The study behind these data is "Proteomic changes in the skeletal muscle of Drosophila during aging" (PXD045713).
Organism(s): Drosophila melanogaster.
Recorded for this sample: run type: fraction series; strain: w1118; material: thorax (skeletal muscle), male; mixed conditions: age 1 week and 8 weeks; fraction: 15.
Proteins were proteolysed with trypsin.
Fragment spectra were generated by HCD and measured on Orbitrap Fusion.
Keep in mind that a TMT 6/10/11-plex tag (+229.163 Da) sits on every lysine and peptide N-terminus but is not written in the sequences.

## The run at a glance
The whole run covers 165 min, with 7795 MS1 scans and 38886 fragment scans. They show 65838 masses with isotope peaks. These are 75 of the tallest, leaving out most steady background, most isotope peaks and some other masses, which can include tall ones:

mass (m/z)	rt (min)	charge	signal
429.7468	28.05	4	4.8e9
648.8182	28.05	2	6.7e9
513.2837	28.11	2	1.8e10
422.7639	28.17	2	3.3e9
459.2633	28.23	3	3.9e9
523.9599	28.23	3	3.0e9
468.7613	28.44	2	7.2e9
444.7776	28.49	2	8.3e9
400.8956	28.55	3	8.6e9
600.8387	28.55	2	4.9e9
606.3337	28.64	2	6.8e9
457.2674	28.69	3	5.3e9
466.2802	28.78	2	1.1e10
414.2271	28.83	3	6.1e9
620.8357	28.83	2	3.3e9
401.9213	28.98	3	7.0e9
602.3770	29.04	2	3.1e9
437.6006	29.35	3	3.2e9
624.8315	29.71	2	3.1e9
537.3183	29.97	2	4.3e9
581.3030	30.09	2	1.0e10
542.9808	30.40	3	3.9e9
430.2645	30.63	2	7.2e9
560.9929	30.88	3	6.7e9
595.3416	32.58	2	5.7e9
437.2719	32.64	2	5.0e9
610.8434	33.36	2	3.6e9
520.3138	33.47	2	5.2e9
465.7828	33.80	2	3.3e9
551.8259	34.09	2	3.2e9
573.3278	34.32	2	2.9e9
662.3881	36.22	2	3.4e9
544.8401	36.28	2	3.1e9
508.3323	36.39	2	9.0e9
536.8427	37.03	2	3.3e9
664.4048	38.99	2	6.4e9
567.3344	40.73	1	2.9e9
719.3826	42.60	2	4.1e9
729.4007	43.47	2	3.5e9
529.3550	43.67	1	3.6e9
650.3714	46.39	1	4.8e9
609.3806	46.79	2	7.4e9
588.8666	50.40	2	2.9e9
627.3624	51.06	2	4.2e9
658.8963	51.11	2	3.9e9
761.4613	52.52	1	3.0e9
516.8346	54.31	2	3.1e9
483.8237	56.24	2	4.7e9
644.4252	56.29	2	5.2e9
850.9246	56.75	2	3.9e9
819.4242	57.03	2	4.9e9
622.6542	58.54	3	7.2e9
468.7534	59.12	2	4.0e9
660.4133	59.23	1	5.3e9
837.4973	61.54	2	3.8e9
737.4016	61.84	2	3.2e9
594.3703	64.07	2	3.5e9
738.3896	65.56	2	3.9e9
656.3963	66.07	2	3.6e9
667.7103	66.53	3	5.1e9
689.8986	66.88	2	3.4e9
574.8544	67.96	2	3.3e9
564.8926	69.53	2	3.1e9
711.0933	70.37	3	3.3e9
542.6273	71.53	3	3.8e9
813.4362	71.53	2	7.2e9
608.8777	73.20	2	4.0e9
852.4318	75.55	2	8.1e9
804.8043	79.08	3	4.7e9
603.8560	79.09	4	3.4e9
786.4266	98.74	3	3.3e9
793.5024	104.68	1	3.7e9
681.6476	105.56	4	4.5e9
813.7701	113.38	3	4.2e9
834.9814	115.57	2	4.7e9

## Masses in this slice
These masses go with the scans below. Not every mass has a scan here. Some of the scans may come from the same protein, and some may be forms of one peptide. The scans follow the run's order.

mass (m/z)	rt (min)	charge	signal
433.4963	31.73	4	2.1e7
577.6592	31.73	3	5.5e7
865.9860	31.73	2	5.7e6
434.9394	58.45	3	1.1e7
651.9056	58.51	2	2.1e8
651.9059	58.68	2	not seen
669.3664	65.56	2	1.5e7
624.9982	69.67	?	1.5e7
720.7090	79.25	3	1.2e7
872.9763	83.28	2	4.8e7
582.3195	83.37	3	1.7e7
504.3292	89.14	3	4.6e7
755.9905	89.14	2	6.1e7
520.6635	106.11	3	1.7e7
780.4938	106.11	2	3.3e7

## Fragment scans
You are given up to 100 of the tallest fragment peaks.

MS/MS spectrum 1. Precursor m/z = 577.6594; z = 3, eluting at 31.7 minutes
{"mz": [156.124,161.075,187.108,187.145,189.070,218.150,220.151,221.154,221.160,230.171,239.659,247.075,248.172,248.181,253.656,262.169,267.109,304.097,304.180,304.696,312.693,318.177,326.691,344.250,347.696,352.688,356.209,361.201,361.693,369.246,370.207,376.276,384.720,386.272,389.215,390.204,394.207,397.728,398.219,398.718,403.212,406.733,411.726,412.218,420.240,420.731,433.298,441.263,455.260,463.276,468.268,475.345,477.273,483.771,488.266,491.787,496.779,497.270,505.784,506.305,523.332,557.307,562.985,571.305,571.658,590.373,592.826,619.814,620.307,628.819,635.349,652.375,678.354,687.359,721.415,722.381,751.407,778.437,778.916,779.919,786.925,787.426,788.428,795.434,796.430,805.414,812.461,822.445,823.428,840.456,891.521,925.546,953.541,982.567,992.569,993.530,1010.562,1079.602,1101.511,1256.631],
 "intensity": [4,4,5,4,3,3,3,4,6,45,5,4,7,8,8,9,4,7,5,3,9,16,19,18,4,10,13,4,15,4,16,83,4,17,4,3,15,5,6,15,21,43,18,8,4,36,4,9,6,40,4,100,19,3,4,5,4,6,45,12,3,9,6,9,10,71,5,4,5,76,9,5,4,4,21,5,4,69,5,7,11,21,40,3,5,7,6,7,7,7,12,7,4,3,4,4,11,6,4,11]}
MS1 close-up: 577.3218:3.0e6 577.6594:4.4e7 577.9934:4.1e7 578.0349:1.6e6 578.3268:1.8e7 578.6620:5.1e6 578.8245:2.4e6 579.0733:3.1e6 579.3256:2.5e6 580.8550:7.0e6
Peak annotations: 376.276 = y1 +K; 475.345 = y2 +V; 590.373 = y3 +D; 721.415 = y4 +M; 778.437 = y5 +G; 891.521 = y6 +L; 992.569 = y7 +T; 1079.602 = y8 +S; 386.272 = b1 +R; 523.332 = b2 +H; 262.169 = b2(2+); 652.375 = b3 +E; 326.691 = b3(2+); 370.207 = b4(2+) +S; 840.456 = b5 +T; 420.731 = b5(2+); 953.541 = b6 +L; 477.273 = b6(2+); 1010.562 = b7 +G; 505.784 = b7(2+); 571.305 = b8(2+) +M; 1256.631 = b9 +D; 628.819 = b9(2+); 678.354 = b10(2+) +V; 506.305 = b2-NH3; 253.656 = b2-NH3(2+); 635.349 = b3-NH3; 318.177 = b3-NH3(2+); 722.381 = b4-NH3; 361.201 = b4-H2O(2+); 361.693 = b4-NH3(2+); 822.445 = b5-H2O; 823.428 = b5-NH3; 411.726 = b5-H2O(2+); 412.218 = b5-NH3(2+); 468.268 = b6-H2O(2+); 993.530 = b7-NH3; 497.270 = b7-NH3(2+); 619.814 = b9-H2O(2+); 620.307 = b9-NH3(2+); 812.461 = a5; 925.546 = a6; 982.567 = a7; 571.658 = p-H2O(3+); 161.075 = internal GM-CO; 189.070 = internal GM; 247.075 = internal MD; 267.109 = internal HE; 304.097 = internal GMD; 230.171 = whole tag
Hits:
1. RHESTLGMDVK | high

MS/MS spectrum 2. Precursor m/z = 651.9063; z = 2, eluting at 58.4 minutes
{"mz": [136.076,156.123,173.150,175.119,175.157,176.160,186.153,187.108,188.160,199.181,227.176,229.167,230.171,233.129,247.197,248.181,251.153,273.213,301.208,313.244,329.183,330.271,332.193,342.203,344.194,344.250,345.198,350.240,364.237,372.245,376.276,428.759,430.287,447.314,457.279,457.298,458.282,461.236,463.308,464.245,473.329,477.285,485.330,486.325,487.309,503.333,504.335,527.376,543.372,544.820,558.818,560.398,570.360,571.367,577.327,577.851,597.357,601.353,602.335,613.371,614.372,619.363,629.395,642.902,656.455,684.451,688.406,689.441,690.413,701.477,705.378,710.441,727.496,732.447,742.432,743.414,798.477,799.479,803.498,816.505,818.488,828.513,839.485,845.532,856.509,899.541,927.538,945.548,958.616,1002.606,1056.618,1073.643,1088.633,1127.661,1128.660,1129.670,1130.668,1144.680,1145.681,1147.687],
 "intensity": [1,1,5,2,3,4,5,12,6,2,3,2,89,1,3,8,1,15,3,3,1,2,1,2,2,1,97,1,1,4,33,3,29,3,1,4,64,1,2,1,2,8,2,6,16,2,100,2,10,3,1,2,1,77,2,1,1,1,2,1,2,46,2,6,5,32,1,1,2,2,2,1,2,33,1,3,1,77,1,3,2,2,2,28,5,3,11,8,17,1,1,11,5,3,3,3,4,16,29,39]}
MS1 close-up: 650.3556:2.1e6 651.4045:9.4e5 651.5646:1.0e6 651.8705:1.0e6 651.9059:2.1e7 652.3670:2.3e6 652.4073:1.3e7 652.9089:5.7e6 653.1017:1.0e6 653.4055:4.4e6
Peak annotations: 376.276 = y1 +K; 504.335 = y2 +Q; 619.363 = y3 +D; 732.447 = y4 +I; 845.532 = y5 +L; 958.616 = y6 +I; 345.198 = b1 +D; 458.282 = b2 +I; 571.367 = b3 +L; 684.451 = b4 +I; 799.479 = b5 +D; 927.538 = b6 +Q; 486.325 = y2-H2O; 487.309 = y2-NH3; 601.353 = y3-H2O; 602.335 = y3-NH3; 430.287 = a2; 543.372 = a3; 656.455 = a4; 899.541 = a6; 642.902 = p-H2O(2+); 199.181 = internal IL-CO; 227.176 = internal IL; 342.203 = internal LID; 230.171 = whole tag
Hits:
1. DILIDQK | high

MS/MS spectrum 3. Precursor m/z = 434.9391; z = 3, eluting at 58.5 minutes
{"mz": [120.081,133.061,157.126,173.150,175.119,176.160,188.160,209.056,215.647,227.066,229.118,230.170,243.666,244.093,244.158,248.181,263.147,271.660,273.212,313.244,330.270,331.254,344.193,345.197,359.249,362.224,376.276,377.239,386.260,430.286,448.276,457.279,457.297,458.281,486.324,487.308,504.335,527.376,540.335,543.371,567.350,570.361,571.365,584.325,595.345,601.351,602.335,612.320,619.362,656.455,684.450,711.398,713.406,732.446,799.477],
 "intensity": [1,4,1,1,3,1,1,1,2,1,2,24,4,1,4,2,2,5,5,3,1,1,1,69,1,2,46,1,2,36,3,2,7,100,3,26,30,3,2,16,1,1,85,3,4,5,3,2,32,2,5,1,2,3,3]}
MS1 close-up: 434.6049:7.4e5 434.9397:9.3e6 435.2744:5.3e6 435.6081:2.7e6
The same neutral mass as scan 2, in a different charge state and at about the same time. Shared peaks include scan 2's b2, b3, b4, b5, y1, y2, y3 and y4.
Peak annotations: 376.276 = y1 +K; 504.335 = y2 +Q; 619.362 = y3 +D; 732.446 = y4 +I; 345.197 = b1 +D; 458.281 = b2 +I; 571.365 = b3 +L; 684.450 = b4 +I; 799.477 = b5 +D; 359.249 = y1-NH3; 486.324 = y2-H2O; 487.308 = y2-NH3; 244.158 = y2-NH3(2+); 601.351 = y3-H2O; 602.335 = y3-NH3; 430.286 = a2; 543.371 = a3; 656.455 = a4; 229.118 = internal ID; 244.093 = internal DQ; 230.170 = whole tag
Hits:
1. DILIDQK | high

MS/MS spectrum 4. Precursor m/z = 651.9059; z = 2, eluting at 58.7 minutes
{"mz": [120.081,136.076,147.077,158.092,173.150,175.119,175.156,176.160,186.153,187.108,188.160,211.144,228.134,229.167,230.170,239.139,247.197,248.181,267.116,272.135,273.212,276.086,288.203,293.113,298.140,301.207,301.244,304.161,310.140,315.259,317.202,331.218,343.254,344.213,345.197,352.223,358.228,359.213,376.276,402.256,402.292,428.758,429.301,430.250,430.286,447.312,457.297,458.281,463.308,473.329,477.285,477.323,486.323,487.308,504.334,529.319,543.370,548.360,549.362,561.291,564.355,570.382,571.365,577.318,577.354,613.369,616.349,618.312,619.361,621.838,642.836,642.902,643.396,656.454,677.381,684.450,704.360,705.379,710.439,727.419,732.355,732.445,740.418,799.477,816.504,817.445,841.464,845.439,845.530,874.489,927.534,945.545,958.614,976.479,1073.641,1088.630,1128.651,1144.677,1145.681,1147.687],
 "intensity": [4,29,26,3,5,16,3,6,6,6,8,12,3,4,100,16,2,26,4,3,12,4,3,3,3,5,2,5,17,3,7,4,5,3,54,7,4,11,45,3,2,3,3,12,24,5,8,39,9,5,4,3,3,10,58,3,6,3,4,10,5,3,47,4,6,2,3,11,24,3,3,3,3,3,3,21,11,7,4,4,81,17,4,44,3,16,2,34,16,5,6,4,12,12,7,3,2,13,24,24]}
The same precursor as scan 2 and at about the same time. Shared peaks include scan 2's b5, b6, y1, y2, y3, y4, y5 and y6.
Peak annotations: 376.276 = y1 +K; 504.334 = y2 +Q; 619.361 = y3 +D; 732.445 = y4 +I; 845.530 = y5 +L; 958.614 = y6 +I; 345.197 = b1 +D; 458.281 = b2 +I; 571.365 = b3 +L; 684.450 = b4 +I; 799.477 = b5 +D; 927.534 = b6 +Q; 486.323 = y2-H2O; 487.308 = y2-NH3; 317.202 = a1; 430.286 = a2; 543.370 = a3; 656.454 = a4; 642.902 = p-H2O(2+); 643.396 = p-NH3(2+); 230.170 = whole tag
Hits:
1. DILIDQK | high

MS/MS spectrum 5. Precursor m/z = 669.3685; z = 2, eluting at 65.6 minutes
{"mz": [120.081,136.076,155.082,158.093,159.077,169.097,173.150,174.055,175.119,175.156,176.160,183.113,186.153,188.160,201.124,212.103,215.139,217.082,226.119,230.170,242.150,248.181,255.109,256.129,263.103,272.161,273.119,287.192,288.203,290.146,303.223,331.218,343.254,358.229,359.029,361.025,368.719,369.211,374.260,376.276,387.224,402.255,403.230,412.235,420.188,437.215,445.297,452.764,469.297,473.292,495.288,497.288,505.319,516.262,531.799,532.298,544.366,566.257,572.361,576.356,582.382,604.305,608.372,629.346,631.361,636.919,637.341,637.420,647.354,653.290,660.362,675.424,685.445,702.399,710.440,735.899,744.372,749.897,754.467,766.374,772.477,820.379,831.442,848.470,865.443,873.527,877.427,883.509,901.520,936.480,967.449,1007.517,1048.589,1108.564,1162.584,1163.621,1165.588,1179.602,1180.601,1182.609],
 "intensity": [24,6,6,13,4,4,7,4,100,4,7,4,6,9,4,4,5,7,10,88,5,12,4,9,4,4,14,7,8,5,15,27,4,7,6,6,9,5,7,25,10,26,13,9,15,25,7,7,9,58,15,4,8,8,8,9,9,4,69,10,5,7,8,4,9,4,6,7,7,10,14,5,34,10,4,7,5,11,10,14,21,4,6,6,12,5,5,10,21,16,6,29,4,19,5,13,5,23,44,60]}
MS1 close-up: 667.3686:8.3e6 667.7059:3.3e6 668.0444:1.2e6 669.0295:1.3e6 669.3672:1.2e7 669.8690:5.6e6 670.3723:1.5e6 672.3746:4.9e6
Peak annotations: 175.119 = y1 +R; 290.146 = y2 +D; 437.215 = y3 +F; 566.257 = y4 +E; 653.290 = y5 +S; 766.374 = y6 +L; 865.443 = y7 +V; 936.480 = y8 +A; 1007.517 = y9 +A; 331.218 = b1 +T; 402.255 = b2 +A; 473.292 = b3 +A; 572.361 = b4 +V; 685.445 = b5 +L; 772.477 = b6 +S; 901.520 = b7 +E; 1048.589 = b8 +F; 1163.621 = b9 +D; 158.093 = y1-NH3; 273.119 = y2-NH3; 420.188 = y3-NH3; 754.467 = b6-H2O; 883.509 = b7-H2O; 303.223 = a1; 374.260 = a2; 445.297 = a3; 544.366 = a4; 873.527 = a7; 660.362 = p-H2O(2+); 183.113 = internal LS-H2O; 201.124 = internal LS; 217.082 = internal SE; 242.150 = internal AAV; 263.103 = internal FD; 120.081 = F immonium; 230.170 = whole tag
Hits:
1. TAAVLSEFDR | high

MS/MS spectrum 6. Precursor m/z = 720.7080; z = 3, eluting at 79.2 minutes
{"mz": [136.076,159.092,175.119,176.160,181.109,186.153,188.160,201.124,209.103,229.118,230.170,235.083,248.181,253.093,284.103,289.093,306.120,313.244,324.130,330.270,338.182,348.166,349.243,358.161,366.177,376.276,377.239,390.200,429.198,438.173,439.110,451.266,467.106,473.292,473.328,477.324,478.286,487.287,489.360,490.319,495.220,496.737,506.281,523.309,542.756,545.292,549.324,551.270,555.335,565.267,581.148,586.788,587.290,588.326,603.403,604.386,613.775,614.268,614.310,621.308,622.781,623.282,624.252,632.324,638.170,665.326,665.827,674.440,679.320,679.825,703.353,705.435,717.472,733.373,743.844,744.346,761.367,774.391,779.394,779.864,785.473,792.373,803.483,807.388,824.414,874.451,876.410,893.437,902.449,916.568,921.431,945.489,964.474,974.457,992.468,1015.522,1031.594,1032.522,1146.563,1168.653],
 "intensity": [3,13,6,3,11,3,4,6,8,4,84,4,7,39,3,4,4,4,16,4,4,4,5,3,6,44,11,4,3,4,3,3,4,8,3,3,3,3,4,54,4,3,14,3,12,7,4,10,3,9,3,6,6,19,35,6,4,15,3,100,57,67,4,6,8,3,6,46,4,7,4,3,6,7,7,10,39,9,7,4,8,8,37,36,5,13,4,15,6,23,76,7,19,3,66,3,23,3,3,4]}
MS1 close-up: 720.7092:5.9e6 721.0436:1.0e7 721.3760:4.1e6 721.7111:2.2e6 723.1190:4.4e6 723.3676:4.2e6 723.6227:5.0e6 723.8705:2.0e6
Peak annotations: 376.276 = y1 +K; 490.319 = y2 +N; 603.403 = y3 +L; 674.440 = y4 +A; 803.483 = y5 +E; 916.568 = y6 +I; 1031.594 = y7 +D; 1168.653 = y8 +H; 377.239 = b1 +F; 506.281 = b2 +E; 621.308 = b3 +D; 807.388 = b4 +W; 921.431 = b5 +N; 992.468 = b6 +A; 565.267 = b7(2+) +H; 622.781 = b8(2+) +D; 679.320 = b9(2+) +I; 743.844 = b10(2+) +E; 473.292 = y2-NH3; 785.473 = y5-H2O; 974.457 = b6-H2O; 613.775 = b8-H2O(2+); 614.268 = b8-NH3(2+); 349.243 = a1; 478.286 = a2; 779.394 = a4; 893.437 = a5; 964.474 = a6; 181.109 = internal AH-CO; 201.124 = internal DI-CO; 209.103 = internal AH; 229.118 = internal DI; 253.093 = internal HD; 324.130 = internal AHD; 358.161 = internal DIE; 366.177 = internal HDI; 429.198 = internal DIEA; 438.173 = internal NAHD; 495.220 = internal HDIE; 159.092 = W immonium; 230.170 = whole tag; 623.282 = b8(2+) isotope; 679.825 = b9(2+) isotope; 744.346 = b10(2+) isotope
Hits:
1. FEDWNAHDIEALNK | high

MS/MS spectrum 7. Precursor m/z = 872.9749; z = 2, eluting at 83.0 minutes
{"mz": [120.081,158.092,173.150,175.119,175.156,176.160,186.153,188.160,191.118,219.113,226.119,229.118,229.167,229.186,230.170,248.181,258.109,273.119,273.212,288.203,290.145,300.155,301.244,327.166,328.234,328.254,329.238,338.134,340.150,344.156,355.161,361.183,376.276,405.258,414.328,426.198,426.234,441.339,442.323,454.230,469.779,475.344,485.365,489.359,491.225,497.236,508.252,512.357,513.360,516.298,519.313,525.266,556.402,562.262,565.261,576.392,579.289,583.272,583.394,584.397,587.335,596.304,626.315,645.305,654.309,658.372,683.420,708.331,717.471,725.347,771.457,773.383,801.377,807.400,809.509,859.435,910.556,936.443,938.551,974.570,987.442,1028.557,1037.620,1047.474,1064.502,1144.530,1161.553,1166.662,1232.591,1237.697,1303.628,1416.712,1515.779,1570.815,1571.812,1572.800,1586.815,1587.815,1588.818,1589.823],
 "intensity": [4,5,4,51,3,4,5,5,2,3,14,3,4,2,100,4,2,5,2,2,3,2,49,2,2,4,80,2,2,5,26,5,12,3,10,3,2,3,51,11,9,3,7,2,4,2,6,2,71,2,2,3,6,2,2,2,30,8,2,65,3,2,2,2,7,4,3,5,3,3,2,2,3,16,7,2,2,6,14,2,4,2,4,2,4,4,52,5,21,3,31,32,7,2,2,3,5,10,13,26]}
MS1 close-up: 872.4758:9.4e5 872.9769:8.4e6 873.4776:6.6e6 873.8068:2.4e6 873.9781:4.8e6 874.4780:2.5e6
Peak annotations: 175.119 = y1 +R; 290.145 = y2 +D; 361.183 = y3 +A; 508.252 = y4 +F; 579.289 = y5 +A; 708.331 = y6 +E; 807.400 = y7 +V; 936.443 = y8 +E; 1064.502 = y9 +Q; 1161.553 = y10 +P; 1232.591 = y11 +A; 1303.628 = y12 +A; 1416.712 = y13 +I; 329.238 = b1 +V; 442.323 = b2 +I; 513.360 = b3 +A; 584.397 = b4 +A; 809.509 = b6 +PQ; 938.551 = b7 +E; 1037.620 = b8 +V; 1166.662 = b9 +E; 1237.697 = b10 +A; 158.092 = y1-NH3; 273.119 = y2-NH3; 344.156 = y3-NH3; 491.225 = y4-NH3; 562.262 = y5-NH3; 1047.474 = y9-NH3; 1144.530 = y10-NH3; 301.244 = a1; 414.328 = a2; 485.365 = a3; 556.402 = a4; 910.556 = a7; 191.118 = internal AF-CO; 219.113 = internal AF; 226.119 = internal PQ; 229.118 = internal EV; 258.109 = internal QE; 300.155 = internal VEA; 355.161 = internal PQE; 426.198 = internal APQE; 454.230 = internal PQEV; 583.272 = internal PQEVE; 654.309 = internal PQEVEA; 120.081 = F immonium; 230.170 = whole tag
Hits:
1. VIAAPQEVEAFADR | high

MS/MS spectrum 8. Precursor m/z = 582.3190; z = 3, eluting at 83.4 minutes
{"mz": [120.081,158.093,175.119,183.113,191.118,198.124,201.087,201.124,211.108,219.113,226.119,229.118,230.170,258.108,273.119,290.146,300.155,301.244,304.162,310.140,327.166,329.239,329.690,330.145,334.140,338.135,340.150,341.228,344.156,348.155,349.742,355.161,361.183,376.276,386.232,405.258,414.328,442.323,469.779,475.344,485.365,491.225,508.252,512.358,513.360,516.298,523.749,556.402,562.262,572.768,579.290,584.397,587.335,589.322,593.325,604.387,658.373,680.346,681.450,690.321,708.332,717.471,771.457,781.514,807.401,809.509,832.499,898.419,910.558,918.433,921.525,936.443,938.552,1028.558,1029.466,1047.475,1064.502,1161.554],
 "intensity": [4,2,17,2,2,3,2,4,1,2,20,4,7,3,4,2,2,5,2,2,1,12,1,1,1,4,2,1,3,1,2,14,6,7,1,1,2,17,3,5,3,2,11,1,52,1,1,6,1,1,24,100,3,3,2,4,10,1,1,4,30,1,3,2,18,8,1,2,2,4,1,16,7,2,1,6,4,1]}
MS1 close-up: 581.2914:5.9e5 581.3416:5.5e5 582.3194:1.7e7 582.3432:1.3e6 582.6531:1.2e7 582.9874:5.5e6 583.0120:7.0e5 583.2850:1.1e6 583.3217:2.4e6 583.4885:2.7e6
Same neutral mass as scan 7, at another charge and at about the same time. Shared peaks include scan 7's y3, y4, y5, y6, y7, y8, y9 and y10.
Peak annotations: 175.119 = y1 +R; 290.146 = y2 +D; 361.183 = y3 +A; 508.252 = y4 +F; 579.290 = y5 +A; 708.332 = y6 +E; 807.401 = y7 +V; 936.443 = y8 +E; 1064.502 = y9 +Q; 1161.554 = y10 +P; 329.239 = b1 +V; 442.323 = b2 +I; 513.360 = b3 +A; 584.397 = b4 +A; 681.450 = b5 +P; 809.509 = b6 +Q; 938.552 = b7 +E; 158.093 = y1-NH3; 273.119 = y2-NH3; 344.156 = y3-NH3; 491.225 = y4-NH3; 562.262 = y5-NH3; 690.321 = y6-H2O; 918.433 = y8-H2O; 1047.475 = y9-NH3; 523.749 = y9-H2O(2+); 572.768 = y10-NH3(2+); 921.525 = b7-NH3; 301.244 = a1; 414.328 = a2; 485.365 = a3; 556.402 = a4; 781.514 = a6; 910.558 = a7; 191.118 = internal AF-CO; 198.124 = internal PQ-CO; 201.087 = internal EA; 201.124 = internal EV-CO; 211.108 = internal EV-H2O; 219.113 = internal AF; 226.119 = internal PQ; 229.118 = internal EV; 258.108 = internal QE; 300.155 = internal VEA; 330.145 = internal EAF-H2O; 334.140 = internal FAD; 348.155 = internal EAF; 355.161 = internal PQE; 120.081 = F immonium; 230.170 = whole tag
Hits:
1. VIAAPQEVEAFADR | high

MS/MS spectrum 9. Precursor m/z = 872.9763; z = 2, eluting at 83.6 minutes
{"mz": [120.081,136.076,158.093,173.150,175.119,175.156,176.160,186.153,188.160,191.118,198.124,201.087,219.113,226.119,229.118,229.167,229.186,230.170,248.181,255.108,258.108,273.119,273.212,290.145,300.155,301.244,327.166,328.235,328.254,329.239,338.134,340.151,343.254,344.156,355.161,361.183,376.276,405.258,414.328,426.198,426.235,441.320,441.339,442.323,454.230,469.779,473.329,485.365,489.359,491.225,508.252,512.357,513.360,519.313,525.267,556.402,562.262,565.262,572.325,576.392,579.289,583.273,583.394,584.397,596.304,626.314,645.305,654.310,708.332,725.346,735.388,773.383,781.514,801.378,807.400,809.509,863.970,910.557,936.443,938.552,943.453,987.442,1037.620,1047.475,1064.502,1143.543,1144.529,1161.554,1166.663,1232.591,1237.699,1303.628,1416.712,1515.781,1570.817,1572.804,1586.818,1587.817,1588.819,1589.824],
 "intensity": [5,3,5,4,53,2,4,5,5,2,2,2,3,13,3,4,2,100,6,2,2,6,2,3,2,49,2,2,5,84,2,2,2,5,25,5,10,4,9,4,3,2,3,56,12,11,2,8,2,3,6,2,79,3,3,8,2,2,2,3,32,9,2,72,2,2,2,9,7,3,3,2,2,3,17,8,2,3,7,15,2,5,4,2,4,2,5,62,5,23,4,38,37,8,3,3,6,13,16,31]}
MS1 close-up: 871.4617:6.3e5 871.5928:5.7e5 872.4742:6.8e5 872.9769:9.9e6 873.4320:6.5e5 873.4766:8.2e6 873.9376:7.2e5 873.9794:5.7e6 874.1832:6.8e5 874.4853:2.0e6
The same precursor as scan 7. Recurring here: that scan's y6, y7, y8, y9, y10, y11, y12 and y13.
Peak annotations: 175.119 = y1 +R; 290.145 = y2 +D; 361.183 = y3 +A; 508.252 = y4 +F; 579.289 = y5 +A; 708.332 = y6 +E; 807.400 = y7 +V; 936.443 = y8 +E; 1064.502 = y9 +Q; 1161.554 = y10 +P; 1232.591 = y11 +A; 1303.628 = y12 +A; 1416.712 = y13 +I; 329.239 = b1 +V; 442.323 = b2 +I; 513.360 = b3 +A; 584.397 = b4 +A; 809.509 = b6 +PQ; 938.552 = b7 +E; 1037.620 = b8 +V; 1166.663 = b9 +E; 1237.699 = b10 +A; 158.093 = y1-NH3; 273.119 = y2-NH3; 344.156 = y3-NH3; 491.225 = y4-NH3; 562.262 = y5-NH3; 1047.475 = y9-NH3; 1143.543 = y10-H2O; 1144.529 = y10-NH3; 301.244 = a1; 414.328 = a2; 485.365 = a3; 556.402 = a4; 781.514 = a6; 910.557 = a7; 863.970 = p-H2O(2+); 191.118 = internal AF-CO; 198.124 = internal PQ-CO; 201.087 = internal EA; 219.113 = internal AF; 226.119 = internal PQ; 229.118 = internal EV; 258.108 = internal QE; 300.155 = internal VEA; 355.161 = internal PQE; 426.198 = internal APQE; 454.230 = internal PQEV; 583.273 = internal PQEVE; 654.310 = internal PQEVEA; 120.081 = F immonium; 230.170 = whole tag
Hits:
1. VIAAPQEVEAFADR | high

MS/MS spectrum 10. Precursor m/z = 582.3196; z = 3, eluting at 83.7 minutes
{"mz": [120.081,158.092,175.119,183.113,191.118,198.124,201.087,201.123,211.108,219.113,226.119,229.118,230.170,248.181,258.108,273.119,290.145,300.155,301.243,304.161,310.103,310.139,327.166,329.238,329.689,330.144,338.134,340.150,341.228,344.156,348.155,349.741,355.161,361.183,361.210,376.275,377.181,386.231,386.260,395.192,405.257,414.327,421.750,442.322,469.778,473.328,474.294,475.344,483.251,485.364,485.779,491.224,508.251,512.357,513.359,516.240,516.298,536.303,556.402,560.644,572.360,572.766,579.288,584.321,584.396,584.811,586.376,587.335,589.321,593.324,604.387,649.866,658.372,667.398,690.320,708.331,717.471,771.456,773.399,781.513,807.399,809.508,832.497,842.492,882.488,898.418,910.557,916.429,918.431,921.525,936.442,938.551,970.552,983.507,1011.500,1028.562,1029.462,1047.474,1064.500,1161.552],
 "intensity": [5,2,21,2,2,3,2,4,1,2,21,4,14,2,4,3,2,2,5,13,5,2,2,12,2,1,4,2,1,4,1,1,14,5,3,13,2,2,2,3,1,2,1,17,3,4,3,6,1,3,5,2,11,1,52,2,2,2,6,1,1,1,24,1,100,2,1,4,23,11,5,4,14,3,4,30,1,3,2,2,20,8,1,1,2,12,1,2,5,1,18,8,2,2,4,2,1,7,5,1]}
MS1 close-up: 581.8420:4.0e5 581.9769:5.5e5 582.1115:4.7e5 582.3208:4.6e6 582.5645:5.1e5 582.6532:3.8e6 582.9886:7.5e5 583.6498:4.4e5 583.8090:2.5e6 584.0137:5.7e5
The same neutral mass as scan 9, at another charge and at about the same time. Recurring here: scan 9's y3, y4, y5, y6, y7, y8, y9 and y10.
Peak annotations: 175.119 = y1 +R; 290.145 = y2 +D; 361.183 = y3 +A; 508.251 = y4 +F; 579.288 = y5 +A; 708.331 = y6 +E; 807.399 = y7 +V; 936.442 = y8 +E; 1064.500 = y9 +Q; 1161.552 = y10 +P; 329.238 = b1 +V; 442.322 = b2 +I; 513.359 = b3 +A; 584.396 = b4 +A; 809.508 = b6 +PQ; 938.551 = b7 +E; 158.092 = y1-NH3; 273.119 = y2-NH3; 344.156 = y3-NH3; 491.224 = y4-NH3; 690.320 = y6-H2O; 918.431 = y8-H2O; 1047.474 = y9-NH3; 572.766 = y10-NH3(2+); 921.525 = b7-NH3; 301.243 = a1; 414.327 = a2; 485.364 = a3; 556.402 = a4; 781.513 = a6; 910.557 = a7; 191.118 = internal AF-CO; 198.124 = internal PQ-CO; 201.087 = internal EA; 201.123 = internal EV-CO; 211.108 = internal EV-H2O; 219.113 = internal AF; 226.119 = internal PQ; 229.118 = internal EV; 258.108 = internal QE; 300.155 = internal VEA; 330.144 = internal EAF-H2O; 348.155 = internal EAF; 355.161 = internal PQE; 120.081 = F immonium; 230.170 = whole tag
Hits:
1. VIAAPQEVEAFADR | high

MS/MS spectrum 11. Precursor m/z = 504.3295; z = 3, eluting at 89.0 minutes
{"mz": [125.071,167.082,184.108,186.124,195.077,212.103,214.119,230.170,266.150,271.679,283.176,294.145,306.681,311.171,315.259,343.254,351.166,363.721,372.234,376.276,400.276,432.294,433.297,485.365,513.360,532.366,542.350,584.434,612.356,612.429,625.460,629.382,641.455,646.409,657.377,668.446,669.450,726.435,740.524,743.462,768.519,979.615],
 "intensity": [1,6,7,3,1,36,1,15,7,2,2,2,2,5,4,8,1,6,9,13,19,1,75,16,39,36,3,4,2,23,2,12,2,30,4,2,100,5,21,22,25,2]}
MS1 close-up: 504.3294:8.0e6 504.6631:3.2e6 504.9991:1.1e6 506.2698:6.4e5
Peak annotations: 376.276 = y1 +K; 433.297 = y2 +G; 532.366 = y3 +V; 646.409 = y4 +N; 743.462 = y5 +P; 372.234 = y5(2+); 343.254 = b1 +I; 400.276 = b2 +G; 513.360 = b3 +I; 612.429 = b4 +V; 669.450 = b5 +G; 768.519 = b6 +V; 979.615 = b8 +PN; 629.382 = y4-NH3; 726.435 = y5-NH3; 363.721 = y5-NH3(2+); 315.259 = a1; 485.365 = a3; 584.434 = a4; 641.455 = a5; 740.524 = a6; 184.108 = internal PN-CO; 186.124 = internal NV-CO; 212.103 = internal PN; 214.119 = internal NV; 311.171 = internal VPN; 230.170 = whole tag
Hits:
1. IGIVGVPNVGK | high

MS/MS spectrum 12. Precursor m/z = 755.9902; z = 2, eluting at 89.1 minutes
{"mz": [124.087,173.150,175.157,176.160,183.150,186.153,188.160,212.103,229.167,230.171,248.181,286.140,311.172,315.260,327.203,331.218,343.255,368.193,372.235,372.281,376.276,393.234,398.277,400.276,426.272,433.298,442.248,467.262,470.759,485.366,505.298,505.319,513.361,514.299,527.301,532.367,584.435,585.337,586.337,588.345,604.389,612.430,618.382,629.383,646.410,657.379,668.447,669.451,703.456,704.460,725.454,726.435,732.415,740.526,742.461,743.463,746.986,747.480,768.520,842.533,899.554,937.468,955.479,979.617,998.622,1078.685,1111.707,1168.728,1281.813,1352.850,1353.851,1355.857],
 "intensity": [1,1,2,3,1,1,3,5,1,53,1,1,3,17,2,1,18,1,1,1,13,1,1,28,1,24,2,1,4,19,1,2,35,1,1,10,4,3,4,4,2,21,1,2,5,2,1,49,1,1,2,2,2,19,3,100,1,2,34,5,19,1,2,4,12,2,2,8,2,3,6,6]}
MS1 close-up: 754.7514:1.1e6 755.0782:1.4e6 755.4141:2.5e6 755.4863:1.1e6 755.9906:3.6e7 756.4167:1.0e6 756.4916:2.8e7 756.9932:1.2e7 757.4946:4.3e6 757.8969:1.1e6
The same neutral mass as scan 11, in a different charge state and at about the same time. Shared peaks include that scan's b6, b8, y1, y2, y3, y4, y5 and y5(2+).
Peak annotations: 376.276 = y1 +K; 433.298 = y2 +G; 532.367 = y3 +V; 646.410 = y4 +N; 743.463 = y5 +P; 372.235 = y5(2+); 842.533 = y6 +V; 899.554 = y7 +G; 998.622 = y8 +V; 1111.707 = y9 +I; 1168.728 = y10 +G; 343.255 = b1 +I; 400.276 = b2 +G; 513.361 = b3 +I; 612.430 = b4 +V; 669.451 = b5 +G; 768.520 = b6 +V; 979.617 = b8 +PN; 1078.685 = b9 +V; 629.383 = y4-NH3; 726.435 = y5-NH3; 315.260 = a1; 372.281 = a2; 485.366 = a3; 584.435 = a4; 740.526 = a6; 746.986 = p-H2O(2+); 747.480 = p-NH3(2+); 212.103 = internal PN; 311.172 = internal VPN; 327.203 = internal GIVG; 368.193 = internal GVPN; 230.171 = whole tag
Hits:
1. IGIVGVPNVGK | high

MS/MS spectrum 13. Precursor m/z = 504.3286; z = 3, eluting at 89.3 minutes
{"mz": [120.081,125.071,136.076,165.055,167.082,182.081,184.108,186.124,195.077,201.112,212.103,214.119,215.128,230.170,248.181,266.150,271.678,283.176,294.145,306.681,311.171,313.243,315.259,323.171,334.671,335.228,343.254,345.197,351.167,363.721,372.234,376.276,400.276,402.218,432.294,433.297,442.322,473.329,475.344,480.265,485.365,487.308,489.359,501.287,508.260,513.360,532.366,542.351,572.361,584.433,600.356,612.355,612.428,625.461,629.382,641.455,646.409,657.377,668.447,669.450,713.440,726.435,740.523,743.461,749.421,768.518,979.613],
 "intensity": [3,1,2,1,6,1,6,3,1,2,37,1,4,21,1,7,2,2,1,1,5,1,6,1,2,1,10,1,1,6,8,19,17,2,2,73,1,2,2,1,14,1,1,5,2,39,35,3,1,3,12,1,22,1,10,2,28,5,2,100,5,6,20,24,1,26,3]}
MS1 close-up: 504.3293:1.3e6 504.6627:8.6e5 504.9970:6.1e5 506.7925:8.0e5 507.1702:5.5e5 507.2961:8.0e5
Same neutral mass as scan 12, at another charge and at about the same time. Shared peaks include that scan's b6, b8, y1, y2, y3, y4, y5 and y5(2+).
Peak annotations: 376.276 = y1 +K; 433.297 = y2 +G; 532.366 = y3 +V; 646.409 = y4 +N; 743.461 = y5 +P; 372.234 = y5(2+); 343.254 = b1 +I; 400.276 = b2 +G; 513.360 = b3 +I; 612.428 = b4 +V; 669.450 = b5 +G; 768.518 = b6 +V; 979.613 = b8 +PN; 629.382 = y4-NH3; 726.435 = y5-NH3; 363.721 = y5-NH3(2+); 315.259 = a1; 485.365 = a3; 584.433 = a4; 641.455 = a5; 740.523 = a6; 184.108 = internal PN-CO; 186.124 = internal NV-CO; 212.103 = internal PN; 214.119 = internal NV; 311.171 = internal VPN; 230.170 = whole tag
Hits:
1. IGIVGVPNVGK | high

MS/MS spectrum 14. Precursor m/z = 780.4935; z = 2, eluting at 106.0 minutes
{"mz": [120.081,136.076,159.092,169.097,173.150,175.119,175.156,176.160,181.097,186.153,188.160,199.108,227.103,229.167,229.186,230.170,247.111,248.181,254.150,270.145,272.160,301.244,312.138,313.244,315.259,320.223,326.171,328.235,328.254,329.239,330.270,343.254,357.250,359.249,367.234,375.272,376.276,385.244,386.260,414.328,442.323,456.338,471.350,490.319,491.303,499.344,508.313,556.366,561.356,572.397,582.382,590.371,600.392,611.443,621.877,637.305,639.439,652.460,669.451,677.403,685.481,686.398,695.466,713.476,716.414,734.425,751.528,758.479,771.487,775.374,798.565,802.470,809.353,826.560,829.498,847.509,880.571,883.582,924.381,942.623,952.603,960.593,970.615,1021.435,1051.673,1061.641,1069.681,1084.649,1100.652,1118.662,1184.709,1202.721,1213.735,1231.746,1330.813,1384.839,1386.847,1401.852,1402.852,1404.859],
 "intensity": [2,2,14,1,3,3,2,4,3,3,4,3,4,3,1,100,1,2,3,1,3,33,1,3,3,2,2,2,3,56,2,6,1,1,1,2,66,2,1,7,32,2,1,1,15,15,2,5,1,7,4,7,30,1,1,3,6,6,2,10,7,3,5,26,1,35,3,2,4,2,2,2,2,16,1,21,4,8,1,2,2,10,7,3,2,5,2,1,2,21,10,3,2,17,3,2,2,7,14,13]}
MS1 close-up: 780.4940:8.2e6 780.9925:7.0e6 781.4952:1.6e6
Peak annotations: 376.276 = y1 +K; 491.303 = y2 +D; 590.371 = y3 +V; 677.403 = y4 +S; 734.425 = y5 +G; 847.509 = y6 +L; 960.593 = y7 +L; 1061.641 = y8 +T; 1118.662 = y9 +G; 1231.746 = y10 +I; 329.239 = b1 +V; 442.323 = b2 +I; 499.344 = b3 +G; 600.392 = b4 +T; 713.476 = b5 +L; 826.560 = b6 +L; 883.582 = b7 +G; 970.615 = b8 +S; 1069.681 = b9 +V; 1184.709 = b10 +D; 359.249 = y1-NH3; 716.414 = y5-H2O; 829.498 = y6-H2O; 1100.652 = y9-H2O; 1213.735 = y10-H2O; 582.382 = b4-H2O; 695.466 = b5-H2O; 952.603 = b8-H2O; 1051.673 = b9-H2O; 301.244 = a1; 414.328 = a2; 471.350 = a3; 572.397 = a4; 685.481 = a5; 798.565 = a6; 942.623 = a8; 771.487 = p-H2O(2+); 254.150 = internal IGT-H2O; 272.160 = internal IGT; 385.244 = internal IGTL; 230.170 = whole tag
Hits:
1. VIGTLLGSVDK | high

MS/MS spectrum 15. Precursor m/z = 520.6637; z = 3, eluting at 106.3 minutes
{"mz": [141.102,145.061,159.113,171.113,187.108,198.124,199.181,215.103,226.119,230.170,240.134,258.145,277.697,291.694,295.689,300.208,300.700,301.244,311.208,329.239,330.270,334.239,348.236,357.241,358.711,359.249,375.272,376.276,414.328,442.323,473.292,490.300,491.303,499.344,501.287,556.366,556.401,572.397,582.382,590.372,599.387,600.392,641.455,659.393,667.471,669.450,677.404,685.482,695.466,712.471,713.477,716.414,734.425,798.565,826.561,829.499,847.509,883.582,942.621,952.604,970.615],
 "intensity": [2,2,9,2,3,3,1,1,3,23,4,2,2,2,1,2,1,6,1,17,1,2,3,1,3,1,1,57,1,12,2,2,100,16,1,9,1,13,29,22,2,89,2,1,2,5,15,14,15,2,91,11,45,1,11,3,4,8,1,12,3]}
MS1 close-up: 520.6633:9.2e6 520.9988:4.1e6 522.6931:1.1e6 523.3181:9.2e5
Same neutral mass as scan 14, at another charge and at about the same time. Recurring here: that scan's b7, b8, y1, y2, y3, y4, y5 and y6.
Peak annotations: 376.276 = y1 +K; 491.303 = y2 +D; 590.372 = y3 +V; 295.689 = y3(2+); 677.404 = y4 +S; 734.425 = y5 +G; 847.509 = y6 +L; 329.239 = b1 +V; 442.323 = b2 +I; 499.344 = b3 +G; 600.392 = b4 +T; 713.477 = b5 +L; 826.561 = b6 +L; 883.582 = b7 +G; 970.615 = b8 +S; 359.249 = y1-NH3; 473.292 = y2-H2O; 659.393 = y4-H2O; 716.414 = y5-H2O; 358.711 = y5-H2O(2+); 829.499 = y6-H2O; 582.382 = b4-H2O; 695.466 = b5-H2O; 952.604 = b8-H2O; 301.244 = a1; 414.328 = a2; 572.397 = a4; 685.482 = a5; 798.565 = a6; 942.621 = a8; 145.061 = internal GS; 159.113 = internal SV-CO; 171.113 = internal IG; 187.108 = internal SV; 215.103 = internal VD; 240.134 = internal LGS-H2O; 258.145 = internal LGS; 230.170 = whole tag
Hits:
1. VIGTLLGSVDK | high

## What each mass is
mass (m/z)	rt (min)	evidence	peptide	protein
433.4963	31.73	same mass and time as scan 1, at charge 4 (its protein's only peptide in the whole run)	RHESTLGMDVK	RpL29 (rests on one peptide)
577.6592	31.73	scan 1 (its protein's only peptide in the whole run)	RHESTLGMDVK	RpL29 (rests on one peptide)
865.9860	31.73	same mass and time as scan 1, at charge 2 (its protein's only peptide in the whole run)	RHESTLGMDVK	RpL29 (rests on one peptide)
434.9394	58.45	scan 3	DILIDQK	CG1354
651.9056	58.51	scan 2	DILIDQK	CG1354
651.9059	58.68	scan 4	DILIDQK	CG1354
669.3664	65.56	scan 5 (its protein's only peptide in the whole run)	TAAVLSEFDR	Doa (rests on one peptide)
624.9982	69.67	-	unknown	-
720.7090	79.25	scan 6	FEDWNAHDIEALNK	CG1354
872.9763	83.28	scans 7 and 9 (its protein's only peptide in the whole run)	VIAAPQEVEAFADR	Gbs-76A (rests on one peptide)
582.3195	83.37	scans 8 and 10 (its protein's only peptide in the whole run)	VIAAPQEVEAFADR	Gbs-76A (rests on one peptide)
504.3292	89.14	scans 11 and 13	IGIVGVPNVGK	CG1354
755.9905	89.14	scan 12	IGIVGVPNVGK	CG1354
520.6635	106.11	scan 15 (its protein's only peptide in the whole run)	VIGTLLGSVDK	eIF3f1 (rests on one peptide)
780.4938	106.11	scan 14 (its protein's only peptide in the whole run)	VIGTLLGSVDK	eIF3f1 (rests on one peptide)

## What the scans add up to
- Scans 2, 3, 4, 6, 11, 12 and 13: 3 peptides of Obg-like ATPase 1 (CG1354, Q8SWU7). These scans cover residues 24-34, 190-196 and 201-214 of its 397 residues.